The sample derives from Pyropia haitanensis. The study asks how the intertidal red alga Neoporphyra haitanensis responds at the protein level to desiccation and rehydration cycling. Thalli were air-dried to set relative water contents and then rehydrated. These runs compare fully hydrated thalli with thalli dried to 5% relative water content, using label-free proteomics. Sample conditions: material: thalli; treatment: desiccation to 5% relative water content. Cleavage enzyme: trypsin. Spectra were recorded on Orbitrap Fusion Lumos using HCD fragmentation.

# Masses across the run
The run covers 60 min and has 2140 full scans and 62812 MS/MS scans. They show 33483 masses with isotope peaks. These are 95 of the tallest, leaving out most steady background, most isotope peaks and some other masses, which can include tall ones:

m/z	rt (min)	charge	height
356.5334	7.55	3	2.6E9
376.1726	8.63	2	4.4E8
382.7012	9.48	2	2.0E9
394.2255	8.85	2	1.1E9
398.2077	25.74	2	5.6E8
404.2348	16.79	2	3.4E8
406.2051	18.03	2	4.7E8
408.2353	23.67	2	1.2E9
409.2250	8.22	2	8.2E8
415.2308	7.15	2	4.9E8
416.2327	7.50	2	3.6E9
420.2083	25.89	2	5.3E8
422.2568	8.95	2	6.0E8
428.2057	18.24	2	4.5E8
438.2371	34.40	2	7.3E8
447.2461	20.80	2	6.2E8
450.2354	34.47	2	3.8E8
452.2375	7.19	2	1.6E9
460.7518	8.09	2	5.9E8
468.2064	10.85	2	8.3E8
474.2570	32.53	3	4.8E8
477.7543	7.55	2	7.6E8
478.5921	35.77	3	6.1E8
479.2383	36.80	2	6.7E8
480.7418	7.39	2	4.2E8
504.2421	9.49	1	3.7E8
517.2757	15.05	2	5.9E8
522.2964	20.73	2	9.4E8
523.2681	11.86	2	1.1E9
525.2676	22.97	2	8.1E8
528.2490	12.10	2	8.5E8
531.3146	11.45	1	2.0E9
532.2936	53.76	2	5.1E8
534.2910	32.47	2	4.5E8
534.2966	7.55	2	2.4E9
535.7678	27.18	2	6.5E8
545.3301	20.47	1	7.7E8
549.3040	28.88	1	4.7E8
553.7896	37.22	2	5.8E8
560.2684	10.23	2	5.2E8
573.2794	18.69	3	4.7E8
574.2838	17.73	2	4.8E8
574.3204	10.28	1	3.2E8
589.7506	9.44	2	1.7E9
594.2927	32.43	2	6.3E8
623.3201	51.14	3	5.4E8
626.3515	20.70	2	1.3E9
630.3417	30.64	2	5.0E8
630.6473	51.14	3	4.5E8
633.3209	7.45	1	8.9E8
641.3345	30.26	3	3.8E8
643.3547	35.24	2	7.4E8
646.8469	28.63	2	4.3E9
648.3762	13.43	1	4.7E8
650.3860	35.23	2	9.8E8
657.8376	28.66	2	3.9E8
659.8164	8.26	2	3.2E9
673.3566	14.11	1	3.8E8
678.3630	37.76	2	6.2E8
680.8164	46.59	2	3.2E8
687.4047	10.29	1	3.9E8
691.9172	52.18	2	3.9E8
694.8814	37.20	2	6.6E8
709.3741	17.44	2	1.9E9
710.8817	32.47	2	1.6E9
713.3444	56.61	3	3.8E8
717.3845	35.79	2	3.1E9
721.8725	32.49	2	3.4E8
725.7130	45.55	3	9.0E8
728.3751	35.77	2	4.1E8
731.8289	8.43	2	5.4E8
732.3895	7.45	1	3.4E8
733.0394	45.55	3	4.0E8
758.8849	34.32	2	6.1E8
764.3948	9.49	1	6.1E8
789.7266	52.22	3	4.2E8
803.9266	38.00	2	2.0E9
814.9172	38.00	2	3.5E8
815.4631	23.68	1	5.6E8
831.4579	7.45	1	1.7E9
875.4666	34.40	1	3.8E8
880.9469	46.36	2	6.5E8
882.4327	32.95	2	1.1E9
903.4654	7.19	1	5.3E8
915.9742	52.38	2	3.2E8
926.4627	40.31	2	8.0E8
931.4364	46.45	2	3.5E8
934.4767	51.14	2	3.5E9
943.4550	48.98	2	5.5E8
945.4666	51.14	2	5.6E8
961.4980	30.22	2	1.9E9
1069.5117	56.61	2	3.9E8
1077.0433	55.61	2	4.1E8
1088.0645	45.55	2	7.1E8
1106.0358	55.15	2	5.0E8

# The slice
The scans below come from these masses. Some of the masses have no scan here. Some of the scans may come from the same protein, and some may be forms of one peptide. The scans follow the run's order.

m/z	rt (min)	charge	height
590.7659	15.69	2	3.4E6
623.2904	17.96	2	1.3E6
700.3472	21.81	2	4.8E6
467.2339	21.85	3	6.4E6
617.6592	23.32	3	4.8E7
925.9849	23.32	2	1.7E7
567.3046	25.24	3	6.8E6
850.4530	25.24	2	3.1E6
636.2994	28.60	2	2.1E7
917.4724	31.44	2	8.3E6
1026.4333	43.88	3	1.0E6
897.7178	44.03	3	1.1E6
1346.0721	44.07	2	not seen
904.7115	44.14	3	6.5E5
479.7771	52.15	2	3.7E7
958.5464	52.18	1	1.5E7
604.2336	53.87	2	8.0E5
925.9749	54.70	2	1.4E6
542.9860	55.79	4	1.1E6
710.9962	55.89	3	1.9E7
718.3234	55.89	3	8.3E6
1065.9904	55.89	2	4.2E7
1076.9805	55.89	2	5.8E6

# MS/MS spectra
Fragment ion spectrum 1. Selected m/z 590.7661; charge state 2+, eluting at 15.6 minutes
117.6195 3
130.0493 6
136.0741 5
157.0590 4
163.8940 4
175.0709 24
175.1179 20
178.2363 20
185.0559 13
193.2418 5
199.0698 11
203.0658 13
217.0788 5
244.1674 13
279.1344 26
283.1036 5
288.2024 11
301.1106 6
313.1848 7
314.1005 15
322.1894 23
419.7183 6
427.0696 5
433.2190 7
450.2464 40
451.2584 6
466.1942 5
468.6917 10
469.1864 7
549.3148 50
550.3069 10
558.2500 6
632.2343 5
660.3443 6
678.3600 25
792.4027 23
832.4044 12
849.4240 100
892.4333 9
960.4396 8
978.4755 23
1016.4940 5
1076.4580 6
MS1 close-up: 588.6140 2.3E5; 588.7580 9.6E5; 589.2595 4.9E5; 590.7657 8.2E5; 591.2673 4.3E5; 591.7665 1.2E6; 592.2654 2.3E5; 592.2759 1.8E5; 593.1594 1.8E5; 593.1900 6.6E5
Proposed peptide: DSEGNEVQFR
Assignment confidence: 99%
Explained peaks:
175.1179,y1
322.1894,y2
450.2464,y3
549.3148,y4
678.3600,y5
792.4027,y6
849.4240,y7
978.4755,y8
203.0658,b2
433.2190,y3-NH3
660.3443,y5-H2O
832.4044,y7-NH3
185.0559,b2-H2O
314.1005,b3-H2O
175.0709,a2

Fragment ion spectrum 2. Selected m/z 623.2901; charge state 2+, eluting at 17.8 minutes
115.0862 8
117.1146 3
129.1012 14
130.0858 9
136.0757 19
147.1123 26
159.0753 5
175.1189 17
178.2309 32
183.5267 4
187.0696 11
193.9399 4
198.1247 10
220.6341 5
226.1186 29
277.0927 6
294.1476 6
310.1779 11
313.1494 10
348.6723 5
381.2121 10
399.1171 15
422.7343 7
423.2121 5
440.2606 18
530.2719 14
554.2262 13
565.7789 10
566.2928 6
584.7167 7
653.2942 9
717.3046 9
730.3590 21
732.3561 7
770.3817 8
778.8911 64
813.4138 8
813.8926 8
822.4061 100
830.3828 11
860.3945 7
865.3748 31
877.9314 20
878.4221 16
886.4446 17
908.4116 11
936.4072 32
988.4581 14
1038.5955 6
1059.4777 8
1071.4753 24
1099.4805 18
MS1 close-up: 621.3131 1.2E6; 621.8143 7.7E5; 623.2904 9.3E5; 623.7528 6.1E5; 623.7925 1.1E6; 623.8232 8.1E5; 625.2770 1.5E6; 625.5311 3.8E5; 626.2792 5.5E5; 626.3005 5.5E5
Proposed peptide: DAAQQSLEAYK with a sodium ion in place of a proton (+21.982 Da); the site is not settled
Assignment confidence: 90%
Explained peaks:
147.1123,y1
310.1779,y2
381.2121,y3
732.3561,y6
988.4581,y8
565.7789,y10(2+)
187.0696,b2
865.3748,b8
936.4072,b9
1099.4805,b10
129.1012,y1-H2O
130.0858,y1-NH3
159.0753,a2
908.4116,a9
1071.4753,a10
136.0757,imm Y

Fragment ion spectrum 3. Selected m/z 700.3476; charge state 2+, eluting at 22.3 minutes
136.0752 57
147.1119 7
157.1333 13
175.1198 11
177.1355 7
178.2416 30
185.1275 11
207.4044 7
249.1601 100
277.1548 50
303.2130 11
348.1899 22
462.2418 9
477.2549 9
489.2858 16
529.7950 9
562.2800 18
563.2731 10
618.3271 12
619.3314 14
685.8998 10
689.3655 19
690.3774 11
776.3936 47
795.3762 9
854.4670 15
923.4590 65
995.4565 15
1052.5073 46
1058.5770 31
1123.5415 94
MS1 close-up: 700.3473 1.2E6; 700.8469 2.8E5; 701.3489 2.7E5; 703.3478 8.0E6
Proposed peptide: YLAEFSAEADRK
Assignment confidence: 99%
Explained peaks:
147.1119,y1
303.2130,y2
489.2858,y4
618.3271,y5
689.3655,y6
776.3936,y7
923.4590,y8
462.2418,y8(2+)
1052.5073,y9
1123.5415,y10
562.2800,y10(2+)
277.1548,b2
348.1899,b3
249.1601,a2
157.1333,internal-LA-CO
185.1275,internal-LA
136.0752,imm Y

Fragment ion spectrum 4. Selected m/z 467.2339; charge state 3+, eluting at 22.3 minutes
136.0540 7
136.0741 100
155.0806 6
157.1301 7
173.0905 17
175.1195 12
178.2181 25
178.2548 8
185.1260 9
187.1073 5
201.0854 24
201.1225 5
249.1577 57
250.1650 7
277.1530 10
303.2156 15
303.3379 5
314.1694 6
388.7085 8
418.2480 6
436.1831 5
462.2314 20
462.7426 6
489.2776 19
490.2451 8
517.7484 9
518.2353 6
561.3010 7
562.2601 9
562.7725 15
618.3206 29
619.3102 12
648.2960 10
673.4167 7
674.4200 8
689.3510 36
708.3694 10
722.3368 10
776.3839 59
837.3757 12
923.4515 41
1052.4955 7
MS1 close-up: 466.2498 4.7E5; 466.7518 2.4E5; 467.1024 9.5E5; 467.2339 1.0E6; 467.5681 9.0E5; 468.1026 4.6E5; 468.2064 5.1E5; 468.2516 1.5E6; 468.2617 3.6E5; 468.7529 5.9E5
Same neutral mass as scan 3, in a different charge state and at about the same time. Recurring here: that scan's y2, y4, y5, y6, y7, y8, y8(2+) and y9.
Proposed peptide: YLAEFSAEADRK
Assignment confidence: 99%
Explained peaks:
303.2156,y2
418.2480,y3
489.2776,y4
618.3206,y5
689.3510,y6
776.3839,y7
923.4515,y8
462.2314,y8(2+)
1052.4955,y9
277.1530,b2
517.7484,y9-H2O(2+)
518.2353,y9-NH3(2+)
249.1577,a2
173.0905,internal-AE-CO
185.1260,internal-LA
201.0854,internal-AE
314.1694,internal-LAE
136.0741,imm Y

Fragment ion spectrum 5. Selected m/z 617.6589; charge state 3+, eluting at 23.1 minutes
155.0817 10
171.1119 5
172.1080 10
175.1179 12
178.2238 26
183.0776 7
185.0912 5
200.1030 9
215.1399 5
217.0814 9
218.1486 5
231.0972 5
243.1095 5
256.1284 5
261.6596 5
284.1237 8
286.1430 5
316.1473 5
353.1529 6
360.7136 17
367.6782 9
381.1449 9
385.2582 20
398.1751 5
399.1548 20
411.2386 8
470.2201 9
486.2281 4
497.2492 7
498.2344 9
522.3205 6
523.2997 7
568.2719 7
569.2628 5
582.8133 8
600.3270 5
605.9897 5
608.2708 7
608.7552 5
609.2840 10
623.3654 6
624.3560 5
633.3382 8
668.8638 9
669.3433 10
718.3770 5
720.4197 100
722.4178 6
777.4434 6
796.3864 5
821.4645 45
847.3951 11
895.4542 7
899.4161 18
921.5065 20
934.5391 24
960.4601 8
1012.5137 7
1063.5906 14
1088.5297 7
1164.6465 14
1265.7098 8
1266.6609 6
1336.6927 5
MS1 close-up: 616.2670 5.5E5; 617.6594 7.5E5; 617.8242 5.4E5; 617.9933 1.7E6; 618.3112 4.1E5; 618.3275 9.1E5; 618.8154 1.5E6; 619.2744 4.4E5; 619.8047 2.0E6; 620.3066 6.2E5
Proposed peptide: QATDVATTELTPTHPIR
Assignment confidence: 99%
Explained peaks:
175.1179,y1
385.2582,y3
522.3205,y4
261.6596,y4(2+)
623.3654,y5
720.4197,y6
360.7136,y6(2+)
821.4645,y7
411.2386,y7(2+)
934.5391,y8
1063.5906,y9
1164.6465,y10
582.8133,y10(2+)
1265.7098,y11
633.3382,y11(2+)
668.8638,y12(2+)
200.1030,b2
523.2997,y9-H2O(2+)
183.0776,b2-NH3
284.1237,b3-NH3
399.1548,b4-NH3
568.2719,b6-H2O
569.2628,b6-NH3
899.4161,b9-H2O
1012.5137,b10-H2O
172.1080,a2
171.1119,internal-VA
215.1399,internal-LT
217.0814,internal-TD
231.0972,internal-TE
286.1430,internal-DVA

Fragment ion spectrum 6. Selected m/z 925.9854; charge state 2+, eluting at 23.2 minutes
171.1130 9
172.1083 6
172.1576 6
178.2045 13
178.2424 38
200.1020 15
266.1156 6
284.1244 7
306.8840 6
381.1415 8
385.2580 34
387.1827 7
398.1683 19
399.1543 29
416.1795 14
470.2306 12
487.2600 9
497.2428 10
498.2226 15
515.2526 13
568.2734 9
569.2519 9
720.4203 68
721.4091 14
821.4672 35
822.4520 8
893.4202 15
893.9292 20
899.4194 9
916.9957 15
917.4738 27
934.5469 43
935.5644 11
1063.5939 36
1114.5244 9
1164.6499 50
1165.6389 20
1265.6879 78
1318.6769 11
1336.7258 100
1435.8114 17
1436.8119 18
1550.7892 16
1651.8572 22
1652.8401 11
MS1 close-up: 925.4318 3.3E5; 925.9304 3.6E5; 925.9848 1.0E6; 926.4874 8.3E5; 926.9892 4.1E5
Same neutral mass as scan 5, at another charge and at about the same time. Recurring here: scan 5's b2, y3, y6, y7, y8, y9, y10 and y11.
Proposed peptide: QATDVATTELTPTHPIR
Assignment confidence: 99%
Explained peaks:
385.2580,y3
720.4203,y6
821.4672,y7
934.5469,y8
1063.5939,y9
1164.6499,y10
1265.6879,y11
1336.7258,y12
1435.8114,y13
1550.7892,y14
1651.8572,y15
200.1020,b2
416.1795,b4
515.2526,b5
284.1244,b3-NH3
398.1683,b4-H2O
399.1543,b4-NH3
497.2428,b5-H2O
498.2226,b5-NH3
568.2734,b6-H2O
569.2519,b6-NH3
899.4194,b9-H2O
1114.5244,b11-NH3
172.1083,a2
916.9957,prec-H2O(2+)
917.4738,prec-NH3(2+)
171.1130,internal-VA
1436.8119,y13 M+1

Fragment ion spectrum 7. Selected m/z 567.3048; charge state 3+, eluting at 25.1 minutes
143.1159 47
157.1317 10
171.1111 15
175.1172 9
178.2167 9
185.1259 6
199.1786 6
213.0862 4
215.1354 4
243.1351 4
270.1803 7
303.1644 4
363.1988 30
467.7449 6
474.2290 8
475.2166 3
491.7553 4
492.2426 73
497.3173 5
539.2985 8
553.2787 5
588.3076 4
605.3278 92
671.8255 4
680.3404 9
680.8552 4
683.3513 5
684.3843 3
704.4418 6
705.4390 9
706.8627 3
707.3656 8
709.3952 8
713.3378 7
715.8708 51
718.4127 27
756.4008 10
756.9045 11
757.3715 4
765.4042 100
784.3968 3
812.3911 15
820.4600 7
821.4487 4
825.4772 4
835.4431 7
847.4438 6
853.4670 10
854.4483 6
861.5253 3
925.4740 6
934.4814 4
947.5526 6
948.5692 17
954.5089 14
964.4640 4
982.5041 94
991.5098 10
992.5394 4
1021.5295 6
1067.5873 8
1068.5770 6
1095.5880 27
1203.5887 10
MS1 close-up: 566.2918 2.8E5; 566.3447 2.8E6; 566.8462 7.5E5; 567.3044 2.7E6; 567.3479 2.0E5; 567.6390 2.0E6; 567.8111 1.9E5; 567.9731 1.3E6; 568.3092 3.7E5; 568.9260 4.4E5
Proposed peptide: no reliable match

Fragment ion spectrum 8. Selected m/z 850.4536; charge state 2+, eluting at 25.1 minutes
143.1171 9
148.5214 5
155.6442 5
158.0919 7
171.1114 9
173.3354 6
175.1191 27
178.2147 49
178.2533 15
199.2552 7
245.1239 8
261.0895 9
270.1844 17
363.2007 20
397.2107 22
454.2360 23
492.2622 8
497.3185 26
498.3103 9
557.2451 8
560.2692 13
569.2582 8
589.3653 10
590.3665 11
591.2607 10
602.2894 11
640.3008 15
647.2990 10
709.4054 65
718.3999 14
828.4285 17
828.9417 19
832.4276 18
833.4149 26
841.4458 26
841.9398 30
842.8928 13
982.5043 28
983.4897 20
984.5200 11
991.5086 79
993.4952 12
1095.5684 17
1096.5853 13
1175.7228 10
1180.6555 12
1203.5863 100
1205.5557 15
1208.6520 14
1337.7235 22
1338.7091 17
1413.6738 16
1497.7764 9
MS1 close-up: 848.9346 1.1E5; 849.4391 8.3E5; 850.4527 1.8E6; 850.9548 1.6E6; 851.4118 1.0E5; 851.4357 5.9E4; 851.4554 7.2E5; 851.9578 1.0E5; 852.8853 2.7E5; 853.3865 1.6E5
Proposed peptide: unassigned

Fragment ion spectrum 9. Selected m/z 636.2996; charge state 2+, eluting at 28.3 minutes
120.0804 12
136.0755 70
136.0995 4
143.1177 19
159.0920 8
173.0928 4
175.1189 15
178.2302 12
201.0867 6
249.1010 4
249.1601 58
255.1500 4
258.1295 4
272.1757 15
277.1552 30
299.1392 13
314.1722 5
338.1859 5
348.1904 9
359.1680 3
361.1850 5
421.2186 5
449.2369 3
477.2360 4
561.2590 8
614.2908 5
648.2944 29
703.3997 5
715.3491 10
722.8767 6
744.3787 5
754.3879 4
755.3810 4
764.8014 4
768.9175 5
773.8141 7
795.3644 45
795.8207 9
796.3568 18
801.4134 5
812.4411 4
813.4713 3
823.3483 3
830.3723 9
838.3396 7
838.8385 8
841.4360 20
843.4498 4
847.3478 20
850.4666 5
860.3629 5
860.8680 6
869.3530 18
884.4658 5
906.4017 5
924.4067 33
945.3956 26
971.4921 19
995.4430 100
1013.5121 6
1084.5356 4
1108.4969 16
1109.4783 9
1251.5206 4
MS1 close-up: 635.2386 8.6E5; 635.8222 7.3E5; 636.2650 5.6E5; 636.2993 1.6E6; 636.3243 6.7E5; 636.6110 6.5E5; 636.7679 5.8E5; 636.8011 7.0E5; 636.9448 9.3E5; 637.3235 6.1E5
Compared with scan 4, the neutral mass is about 128.10 Da lighter. The peaks in common include that scan's b2. Shifted by that mass: that scan's y2 to 175.1189 (y1 here), y4 to 361.1850 (y3 here), y6 to 561.2590 (y5 here), y7 to 648.2944 (y6 here), y8 to 795.3644 (y7 here).
Proposed peptide: YLAEFSAEADR
Assignment confidence: 99%
Explained peaks:
175.1189,y1
361.1850,y3
561.2590,y5
648.2944,y6
795.3644,y7
924.4067,y8
995.4430,y9
277.1552,b2
348.1904,b3
477.2360,b4
906.4017,y8-H2O
249.1601,a2
449.2369,a4
173.0928,internal-AE-CO
201.0867,internal-AE
314.1722,internal-LAE
120.0804,imm F
136.0755,imm Y

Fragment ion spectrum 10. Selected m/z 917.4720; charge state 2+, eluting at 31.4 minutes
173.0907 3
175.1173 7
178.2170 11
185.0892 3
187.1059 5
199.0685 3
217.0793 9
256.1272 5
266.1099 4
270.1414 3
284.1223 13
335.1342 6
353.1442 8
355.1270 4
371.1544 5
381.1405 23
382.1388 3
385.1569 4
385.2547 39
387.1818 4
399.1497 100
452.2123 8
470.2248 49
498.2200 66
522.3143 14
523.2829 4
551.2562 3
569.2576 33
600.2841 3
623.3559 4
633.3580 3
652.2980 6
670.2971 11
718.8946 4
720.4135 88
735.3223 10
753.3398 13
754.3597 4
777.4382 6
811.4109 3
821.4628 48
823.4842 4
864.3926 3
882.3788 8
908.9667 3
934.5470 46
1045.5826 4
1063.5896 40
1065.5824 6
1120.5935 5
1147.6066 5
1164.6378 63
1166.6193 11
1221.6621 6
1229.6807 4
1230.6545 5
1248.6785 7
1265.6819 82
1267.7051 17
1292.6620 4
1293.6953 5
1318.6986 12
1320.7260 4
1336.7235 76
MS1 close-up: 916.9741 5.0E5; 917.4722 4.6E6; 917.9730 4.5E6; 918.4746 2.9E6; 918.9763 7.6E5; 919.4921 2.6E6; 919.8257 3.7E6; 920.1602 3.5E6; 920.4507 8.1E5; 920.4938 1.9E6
Relative to scan 5, the neutral mass is about 17.03 Da lighter. Shared peaks include that scan's y4, y5, y6, y7, y8, y9, y10 and y11.
Proposed peptide: (-17.03)-QATDVATTELTPTHPIR
Assignment confidence: 99%
Explained peaks:
175.1173,y1
385.2547,y3
522.3143,y4
623.3559,y5
720.4135,y6
821.4628,y7
934.5470,y8
1063.5896,y9
1164.6378,y10
1265.6819,y11
1336.7235,y12
284.1223,b3
399.1497,b4
498.2200,b5
569.2576,b6
670.2971,b7
1045.5826,y9-H2O
1147.6066,y10-NH3
1318.6986,y12-H2O
266.1099,b3-H2O
381.1405,b4-H2O
652.2980,b7-H2O
753.3398,b8-H2O
882.3788,b9-H2O
256.1272,a3
371.1544,a4
470.2248,a5
908.9667,prec-NH3(2+)
173.0907,internal-AT

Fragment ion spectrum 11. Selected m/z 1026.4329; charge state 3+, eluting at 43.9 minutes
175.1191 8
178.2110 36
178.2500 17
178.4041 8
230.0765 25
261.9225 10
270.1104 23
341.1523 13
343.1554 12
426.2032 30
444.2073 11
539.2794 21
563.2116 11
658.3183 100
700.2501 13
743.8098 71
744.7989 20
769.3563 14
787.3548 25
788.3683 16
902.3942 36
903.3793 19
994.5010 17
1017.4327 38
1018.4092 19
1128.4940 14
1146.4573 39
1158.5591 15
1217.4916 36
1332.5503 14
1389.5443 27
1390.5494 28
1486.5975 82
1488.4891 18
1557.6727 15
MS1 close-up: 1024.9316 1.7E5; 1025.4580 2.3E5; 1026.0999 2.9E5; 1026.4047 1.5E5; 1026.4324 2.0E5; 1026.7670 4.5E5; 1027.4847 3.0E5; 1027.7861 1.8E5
Proposed peptide: DNLTLWSSSDADVDAPGDAEDDEPREGAE selected as M+1
Assignment confidence: 90%
Explained peaks:
658.3183,y6
787.3548,y7
902.3942,y8
1146.4573,y10
1217.4916,y11
1389.5443,y13
1486.5975,y14
743.8098,y14(2+)
230.0765,b2
343.1554,b3
444.2073,b4
769.3563,y7-H2O
426.2032,b4-H2O
539.2794,b5-H2O
270.1104,internal-PGD
1390.5494,y13 M+1

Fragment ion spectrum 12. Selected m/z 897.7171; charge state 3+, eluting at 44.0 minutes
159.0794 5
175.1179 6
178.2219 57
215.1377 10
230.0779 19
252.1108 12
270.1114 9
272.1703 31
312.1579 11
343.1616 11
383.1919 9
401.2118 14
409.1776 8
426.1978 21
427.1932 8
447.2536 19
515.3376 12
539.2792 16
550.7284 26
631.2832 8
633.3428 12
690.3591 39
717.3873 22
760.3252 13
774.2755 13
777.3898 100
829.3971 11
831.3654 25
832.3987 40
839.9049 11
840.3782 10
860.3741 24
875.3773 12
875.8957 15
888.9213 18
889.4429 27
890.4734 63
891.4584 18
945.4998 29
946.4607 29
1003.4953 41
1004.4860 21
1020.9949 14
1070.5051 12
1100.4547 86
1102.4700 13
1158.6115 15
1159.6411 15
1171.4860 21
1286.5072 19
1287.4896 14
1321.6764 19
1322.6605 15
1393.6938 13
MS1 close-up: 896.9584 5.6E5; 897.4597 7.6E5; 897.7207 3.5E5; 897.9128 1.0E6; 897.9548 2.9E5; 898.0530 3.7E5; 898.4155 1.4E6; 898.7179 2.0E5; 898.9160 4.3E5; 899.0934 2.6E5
Proposed peptide: DNLTLWSSSDADVDAPGDAEDDEPR selected as M+1
Assignment confidence: 90%
Explained peaks:
175.1179,y1
272.1703,y2
401.2118,y3
760.3252,y6
1100.4547,y10
550.7284,y10(2+)
1171.4860,y11
1286.5072,y12
230.0779,b2
343.1616,b3
1004.4860,b9
426.1978,b4-H2O
539.2792,b5-H2O
1102.4700,b10-NH3
383.1919,internal-VDAP

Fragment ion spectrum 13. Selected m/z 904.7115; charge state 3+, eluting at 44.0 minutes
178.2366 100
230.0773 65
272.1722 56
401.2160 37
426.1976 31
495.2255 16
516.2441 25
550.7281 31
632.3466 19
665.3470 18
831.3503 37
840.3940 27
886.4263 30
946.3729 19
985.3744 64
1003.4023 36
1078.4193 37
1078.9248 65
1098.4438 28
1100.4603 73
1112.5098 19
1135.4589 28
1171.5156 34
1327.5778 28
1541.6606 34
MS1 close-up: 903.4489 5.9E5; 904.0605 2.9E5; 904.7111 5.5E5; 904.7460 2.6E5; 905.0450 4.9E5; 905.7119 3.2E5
Proposed peptide: DNLTLWSSSDADVDAPGDAEDDEPR with a sodium ion in place of a proton (+21.982 Da) (unlocalised)
Assignment confidence: 40%
Explained peaks:
272.1722,y2
401.2160,y3
516.2441,y4
831.3503,y7
946.3729,y8
1003.4023,y9
1100.4603,y10
550.7281,y10(2+)
985.3744,y19(2+)
1078.4193,y20(2+)
230.0773,b2
1541.6606,b14
426.1976,b4-H2O
1078.9248,y20(2+) M+1

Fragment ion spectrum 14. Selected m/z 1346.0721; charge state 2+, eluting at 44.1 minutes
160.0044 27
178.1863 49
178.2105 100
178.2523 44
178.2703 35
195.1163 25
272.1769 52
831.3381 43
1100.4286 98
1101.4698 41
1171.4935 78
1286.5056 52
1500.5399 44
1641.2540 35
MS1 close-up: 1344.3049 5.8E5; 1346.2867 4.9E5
Proposed peptide: DNLTLWSSSDADVDAPGDAEDDEPR selected as M+1
Assignment confidence: 60%
Explained peaks:
272.1769,y2
831.3381,y7
1100.4286,y10
1171.4935,y11
1286.5056,y12
1101.4698,b10-H2O

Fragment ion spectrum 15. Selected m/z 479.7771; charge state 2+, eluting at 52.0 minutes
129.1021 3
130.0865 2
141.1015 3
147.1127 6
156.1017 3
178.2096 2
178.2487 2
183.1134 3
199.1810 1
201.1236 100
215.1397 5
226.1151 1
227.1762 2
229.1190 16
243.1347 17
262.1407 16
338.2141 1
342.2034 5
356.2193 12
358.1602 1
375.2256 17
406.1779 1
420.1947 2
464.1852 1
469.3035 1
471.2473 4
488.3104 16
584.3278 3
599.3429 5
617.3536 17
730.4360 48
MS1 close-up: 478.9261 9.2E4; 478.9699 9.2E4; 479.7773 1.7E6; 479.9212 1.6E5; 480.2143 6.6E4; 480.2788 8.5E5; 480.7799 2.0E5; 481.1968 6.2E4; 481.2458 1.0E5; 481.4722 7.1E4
Proposed peptide: DILEILDK
Assignment confidence: 99%
Explained peaks:
147.1127,y1
262.1407,y2
375.2256,y3
488.3104,y4
617.3536,y5
730.4360,y6
229.1190,b2
342.2034,b3
471.2473,b4
584.3278,b5
129.1021,y1-H2O
130.0865,y1-NH3
599.3429,y5-H2O
201.1236,a2
199.1810,internal-IL-CO
215.1397,internal-LE-CO
227.1762,internal-IL
243.1347,internal-LE
356.2193,internal-ILE
469.3035,internal-ILEI

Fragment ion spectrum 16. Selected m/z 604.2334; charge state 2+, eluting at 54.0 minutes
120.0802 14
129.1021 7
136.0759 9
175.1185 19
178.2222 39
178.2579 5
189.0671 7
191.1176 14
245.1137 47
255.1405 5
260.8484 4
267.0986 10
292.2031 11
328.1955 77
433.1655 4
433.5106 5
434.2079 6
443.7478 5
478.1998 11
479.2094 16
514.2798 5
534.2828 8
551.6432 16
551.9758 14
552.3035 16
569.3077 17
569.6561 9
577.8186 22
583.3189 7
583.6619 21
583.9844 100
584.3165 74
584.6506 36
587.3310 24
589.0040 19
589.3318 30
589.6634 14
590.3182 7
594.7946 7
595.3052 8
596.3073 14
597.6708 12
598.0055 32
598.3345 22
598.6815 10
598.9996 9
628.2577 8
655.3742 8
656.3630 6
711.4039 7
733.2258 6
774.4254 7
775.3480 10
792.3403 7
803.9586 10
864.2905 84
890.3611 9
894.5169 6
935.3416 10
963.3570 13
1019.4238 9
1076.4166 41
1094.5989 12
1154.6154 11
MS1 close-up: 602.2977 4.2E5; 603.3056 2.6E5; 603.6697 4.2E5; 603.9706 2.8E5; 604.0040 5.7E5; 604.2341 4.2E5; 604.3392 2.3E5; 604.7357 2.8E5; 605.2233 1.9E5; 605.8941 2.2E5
Proposed peptide: MGEDFFDVPE, carrying a sodium ion in place of a proton (+21.982 Da) at an undetermined site
Assignment confidence: 90%
Explained peaks:
245.1137,y2
628.2577,y5
890.3611,y7
1076.4166,y9
189.0671,b2
864.2905,b7
963.3570,b8
120.0802,imm F

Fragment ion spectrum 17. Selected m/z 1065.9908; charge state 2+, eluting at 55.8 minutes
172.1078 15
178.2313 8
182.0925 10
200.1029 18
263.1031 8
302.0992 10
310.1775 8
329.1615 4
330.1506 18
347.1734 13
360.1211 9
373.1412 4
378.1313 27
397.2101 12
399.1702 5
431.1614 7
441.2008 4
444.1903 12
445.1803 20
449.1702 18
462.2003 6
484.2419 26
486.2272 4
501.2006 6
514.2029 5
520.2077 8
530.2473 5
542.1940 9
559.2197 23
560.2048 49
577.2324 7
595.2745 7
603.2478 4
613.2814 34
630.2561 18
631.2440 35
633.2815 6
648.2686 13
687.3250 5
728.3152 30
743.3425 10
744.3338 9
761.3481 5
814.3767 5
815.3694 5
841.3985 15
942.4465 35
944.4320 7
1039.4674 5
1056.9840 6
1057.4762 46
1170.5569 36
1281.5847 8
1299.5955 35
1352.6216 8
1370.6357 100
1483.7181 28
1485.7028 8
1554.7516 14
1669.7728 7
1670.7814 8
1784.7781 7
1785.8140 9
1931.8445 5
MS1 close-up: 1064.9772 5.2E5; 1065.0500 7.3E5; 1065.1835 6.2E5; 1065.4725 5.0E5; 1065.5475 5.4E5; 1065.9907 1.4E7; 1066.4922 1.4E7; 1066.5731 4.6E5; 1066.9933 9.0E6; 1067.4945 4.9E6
Proposed peptide: QAFDDAIAELDTLDESSYK
Assignment confidence: 99%
Explained peaks:
310.1775,y2
397.2101,y3
484.2419,y4
613.2814,y5
728.3152,y6
841.3985,y7
942.4465,y8
1057.4762,y9
1170.5569,y10
1299.5955,y11
1370.6357,y12
1483.7181,y13
1554.7516,y14
1669.7728,y15
200.1029,b2
347.1734,b3
462.2003,b4
577.2324,b5
648.2686,b6
761.3481,b7
595.2745,y5-H2O
1039.4674,y9-H2O
1281.5847,y11-H2O
1352.6216,y12-H2O
182.0925,b2-H2O
329.1615,b3-H2O
330.1506,b3-NH3
444.1903,b4-H2O
445.1803,b4-NH3
559.2197,b5-H2O
560.2048,b5-NH3
630.2561,b6-H2O
631.2440,b6-NH3
743.3425,b7-H2O
744.3338,b7-NH3
814.3767,b8-H2O
815.3694,b8-NH3
172.1078,a2
1056.9840,prec-H2O(2+)
263.1031,internal-FD
302.0992,internal-DDA
378.1313,internal-FDD
449.1702,internal-AFDD
1670.7814,y15 M+1

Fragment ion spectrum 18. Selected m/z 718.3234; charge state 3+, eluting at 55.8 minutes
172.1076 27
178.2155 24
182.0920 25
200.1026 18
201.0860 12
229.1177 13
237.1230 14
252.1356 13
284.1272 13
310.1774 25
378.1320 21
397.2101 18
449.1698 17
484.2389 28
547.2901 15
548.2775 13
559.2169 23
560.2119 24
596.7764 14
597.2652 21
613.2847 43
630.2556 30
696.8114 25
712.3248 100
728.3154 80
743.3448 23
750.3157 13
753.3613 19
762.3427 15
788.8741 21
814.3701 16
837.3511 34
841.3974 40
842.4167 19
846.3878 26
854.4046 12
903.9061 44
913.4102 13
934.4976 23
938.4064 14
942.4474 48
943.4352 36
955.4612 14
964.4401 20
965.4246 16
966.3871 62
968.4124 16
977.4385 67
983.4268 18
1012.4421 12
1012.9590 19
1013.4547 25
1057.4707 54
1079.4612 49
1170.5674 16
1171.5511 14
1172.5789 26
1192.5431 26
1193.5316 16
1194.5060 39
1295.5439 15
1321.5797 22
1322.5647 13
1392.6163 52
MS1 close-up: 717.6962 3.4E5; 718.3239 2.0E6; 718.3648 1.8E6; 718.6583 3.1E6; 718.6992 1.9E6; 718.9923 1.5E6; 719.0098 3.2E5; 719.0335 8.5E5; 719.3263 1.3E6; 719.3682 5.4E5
Relative to scan 17, the neutral mass is about 21.98 Da heavier. Recurring here: scan 17's b2, y2, y3, y4, y5, y6, y7 and y8. Shifted by that mass: scan 17's y9 to 1079.4612, y10 to 1192.5431, y11 to 1321.5797, y12 to 1392.6163.
Proposed peptide: QAFDDAIAELDTLDESSYK plus a sodium ion in place of a proton (+21.982 Da), site not determined
Assignment confidence: 90%
Explained peaks:
310.1774,y2
397.2101,y3
484.2389,y4
613.2847,y5
728.3154,y6
841.3974,y7
942.4474,y8
1079.4612,y9
1192.5431,y10
596.7764,y10(2+)
1321.5797,y11
1392.6163,y12
696.8114,y12(2+)
753.3613,y13(2+)
788.8741,y14(2+)
846.3878,y15(2+)
903.9061,y16(2+)
977.4385,y17(2+)
1012.9590,y18(2+)
200.1026,b2
182.0920,b2-H2O
559.2169,b5-H2O
630.2556,b6-H2O
743.3448,b7-H2O
814.3701,b8-H2O
1057.4707,b10-NH3
1193.5316,b11-H2O
1194.5060,b11-NH3
1295.5439,b12-NH3
172.1076,a2
712.3248,prec-H2O(3+)
201.0860,internal-AE
229.1177,internal-LD
378.1320,internal-FDD
449.1698,internal-AFDD
1013.4547,y18(2+) M+1

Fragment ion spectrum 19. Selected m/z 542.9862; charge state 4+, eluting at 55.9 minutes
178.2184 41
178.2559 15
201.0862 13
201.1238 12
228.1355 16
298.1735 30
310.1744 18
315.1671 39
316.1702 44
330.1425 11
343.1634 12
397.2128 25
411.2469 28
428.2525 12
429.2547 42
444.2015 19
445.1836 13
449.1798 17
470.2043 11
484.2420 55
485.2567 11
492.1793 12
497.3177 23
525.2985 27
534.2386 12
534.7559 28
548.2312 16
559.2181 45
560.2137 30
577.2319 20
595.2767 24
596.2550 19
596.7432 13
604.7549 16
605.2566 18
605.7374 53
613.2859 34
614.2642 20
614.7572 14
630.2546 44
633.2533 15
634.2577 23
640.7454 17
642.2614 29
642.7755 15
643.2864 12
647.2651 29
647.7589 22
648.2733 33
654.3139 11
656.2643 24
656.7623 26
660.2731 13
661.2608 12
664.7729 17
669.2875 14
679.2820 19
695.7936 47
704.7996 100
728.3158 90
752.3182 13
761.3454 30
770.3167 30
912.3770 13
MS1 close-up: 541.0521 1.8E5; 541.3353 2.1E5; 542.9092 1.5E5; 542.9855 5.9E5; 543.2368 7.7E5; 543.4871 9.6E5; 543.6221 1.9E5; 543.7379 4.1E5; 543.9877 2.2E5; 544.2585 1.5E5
Relative to scan 17, this peptide measures about 37.95 Da heavier. Recurring here: scan 17's b5, b6, b7, y2, y3, y4, y5 and y6.
Proposed peptide: QAFDDAIAELDTLDESSYK with a calcium ion in place of two protons (+37.947 Da); the site is not settled
Assignment confidence: 90%
Explained peaks:
310.1744,y2
397.2128,y3
484.2420,y4
613.2859,y5
728.3158,y6
604.7549,y10(2+)
669.2875,y11(2+)
704.7996,y12(2+)
577.2319,b5
648.2733,b6
761.3454,b7
595.2767,y5-H2O
596.2550,y5-NH3
660.2731,y11-H2O(2+)
695.7936,y12-H2O(2+)
752.3182,y13-H2O(2+)
330.1425,b3-NH3
445.1836,b4-NH3
559.2181,b5-H2O
560.2137,b5-NH3
630.2546,b6-H2O
605.2566,y10(2+) M+1

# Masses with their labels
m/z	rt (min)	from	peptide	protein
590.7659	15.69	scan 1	DSEGNEVQFR	Uncharacterized protein (A0ACC3BXY6)
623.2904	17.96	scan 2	DAAQQSLEAYK plus a sodium ion in place of a proton (+21.982 Da), site not determined	Uncharacterized protein (A0ACC3BJH8)
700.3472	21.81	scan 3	YLAEFSAEADRK	Uncharacterized protein (A0ACC3BJH8)
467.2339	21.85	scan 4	YLAEFSAEADRK	Uncharacterized protein (A0ACC3BJH8)
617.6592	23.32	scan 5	QATDVATTELTPTHPIR	Uncharacterized protein (A0ACC3BJH8)
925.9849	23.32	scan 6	QATDVATTELTPTHPIR	Uncharacterized protein (A0ACC3BJH8)
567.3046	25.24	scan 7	unknown	-
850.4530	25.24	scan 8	unknown	-
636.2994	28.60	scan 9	YLAEFSAEADR	Uncharacterized protein (A0ACC3BJH8)
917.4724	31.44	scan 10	(-17.03)-QATDVATTELTPTHPIR	Uncharacterized protein (A0ACC3BJH8)
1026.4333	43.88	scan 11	DNLTLWSSSDADVDAPGDAEDDEPREGAE selected as M+1	Uncharacterized protein (A0ACC3BJH8)
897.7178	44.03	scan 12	DNLTLWSSSDADVDAPGDAEDDEPR selected as M+1	Uncharacterized protein (A0ACC3BJH8)
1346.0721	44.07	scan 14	DNLTLWSSSDADVDAPGDAEDDEPR selected as M+1 (uncertain)	Uncharacterized protein (A0ACC3BJH8), if the peptide is right
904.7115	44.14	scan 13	DNLTLWSSSDADVDAPGDAEDDEPR, carrying a sodium ion in place of a proton (+21.982 Da) at an undetermined site (only a guess)	Uncharacterized protein (A0ACC3BJH8), if the peptide is right
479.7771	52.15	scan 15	DILEILDK	Uncharacterized protein (A0ACC3BJH8)
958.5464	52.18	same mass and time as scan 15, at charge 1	DILEILDK	Uncharacterized protein (A0ACC3BJH8)
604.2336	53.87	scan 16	MGEDFFDVPE + a sodium ion in place of a proton (+21.982 Da) (site open)	Uncharacterized protein (A0ACC3C311)
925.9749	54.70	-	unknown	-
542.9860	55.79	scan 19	QAFDDAIAELDTLDESSYK and a calcium ion in place of two protons (+37.947 Da), position not fixed by the fragments	Uncharacterized protein (A0ACC3BJH8)
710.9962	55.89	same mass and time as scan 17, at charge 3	QAFDDAIAELDTLDESSYK	Uncharacterized protein (A0ACC3BJH8)
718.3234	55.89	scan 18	QAFDDAIAELDTLDESSYK with a sodium ion in place of a proton (+21.982 Da); the site is not settled	Uncharacterized protein (A0ACC3BJH8)
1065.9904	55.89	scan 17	QAFDDAIAELDTLDESSYK	Uncharacterized protein (A0ACC3BJH8)
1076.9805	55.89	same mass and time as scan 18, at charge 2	QAFDDAIAELDTLDESSYK with a sodium ion in place of a proton (+21.982 Da); the site is not settled	Uncharacterized protein (A0ACC3BJH8)

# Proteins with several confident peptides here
- Scans 2, 3, 4, 5, 6, 9, 10, 11, 12, 15, 17, 18 and 19: 8 peptides of Uncharacterized protein (I4F81_000676, A0ACC3BJH8, Pyropia yezoensis). These scans cover residues 105-112, 137-176, 203-221 and 232-260 of its 260 residues. Scans 13 and 14 may belong here too.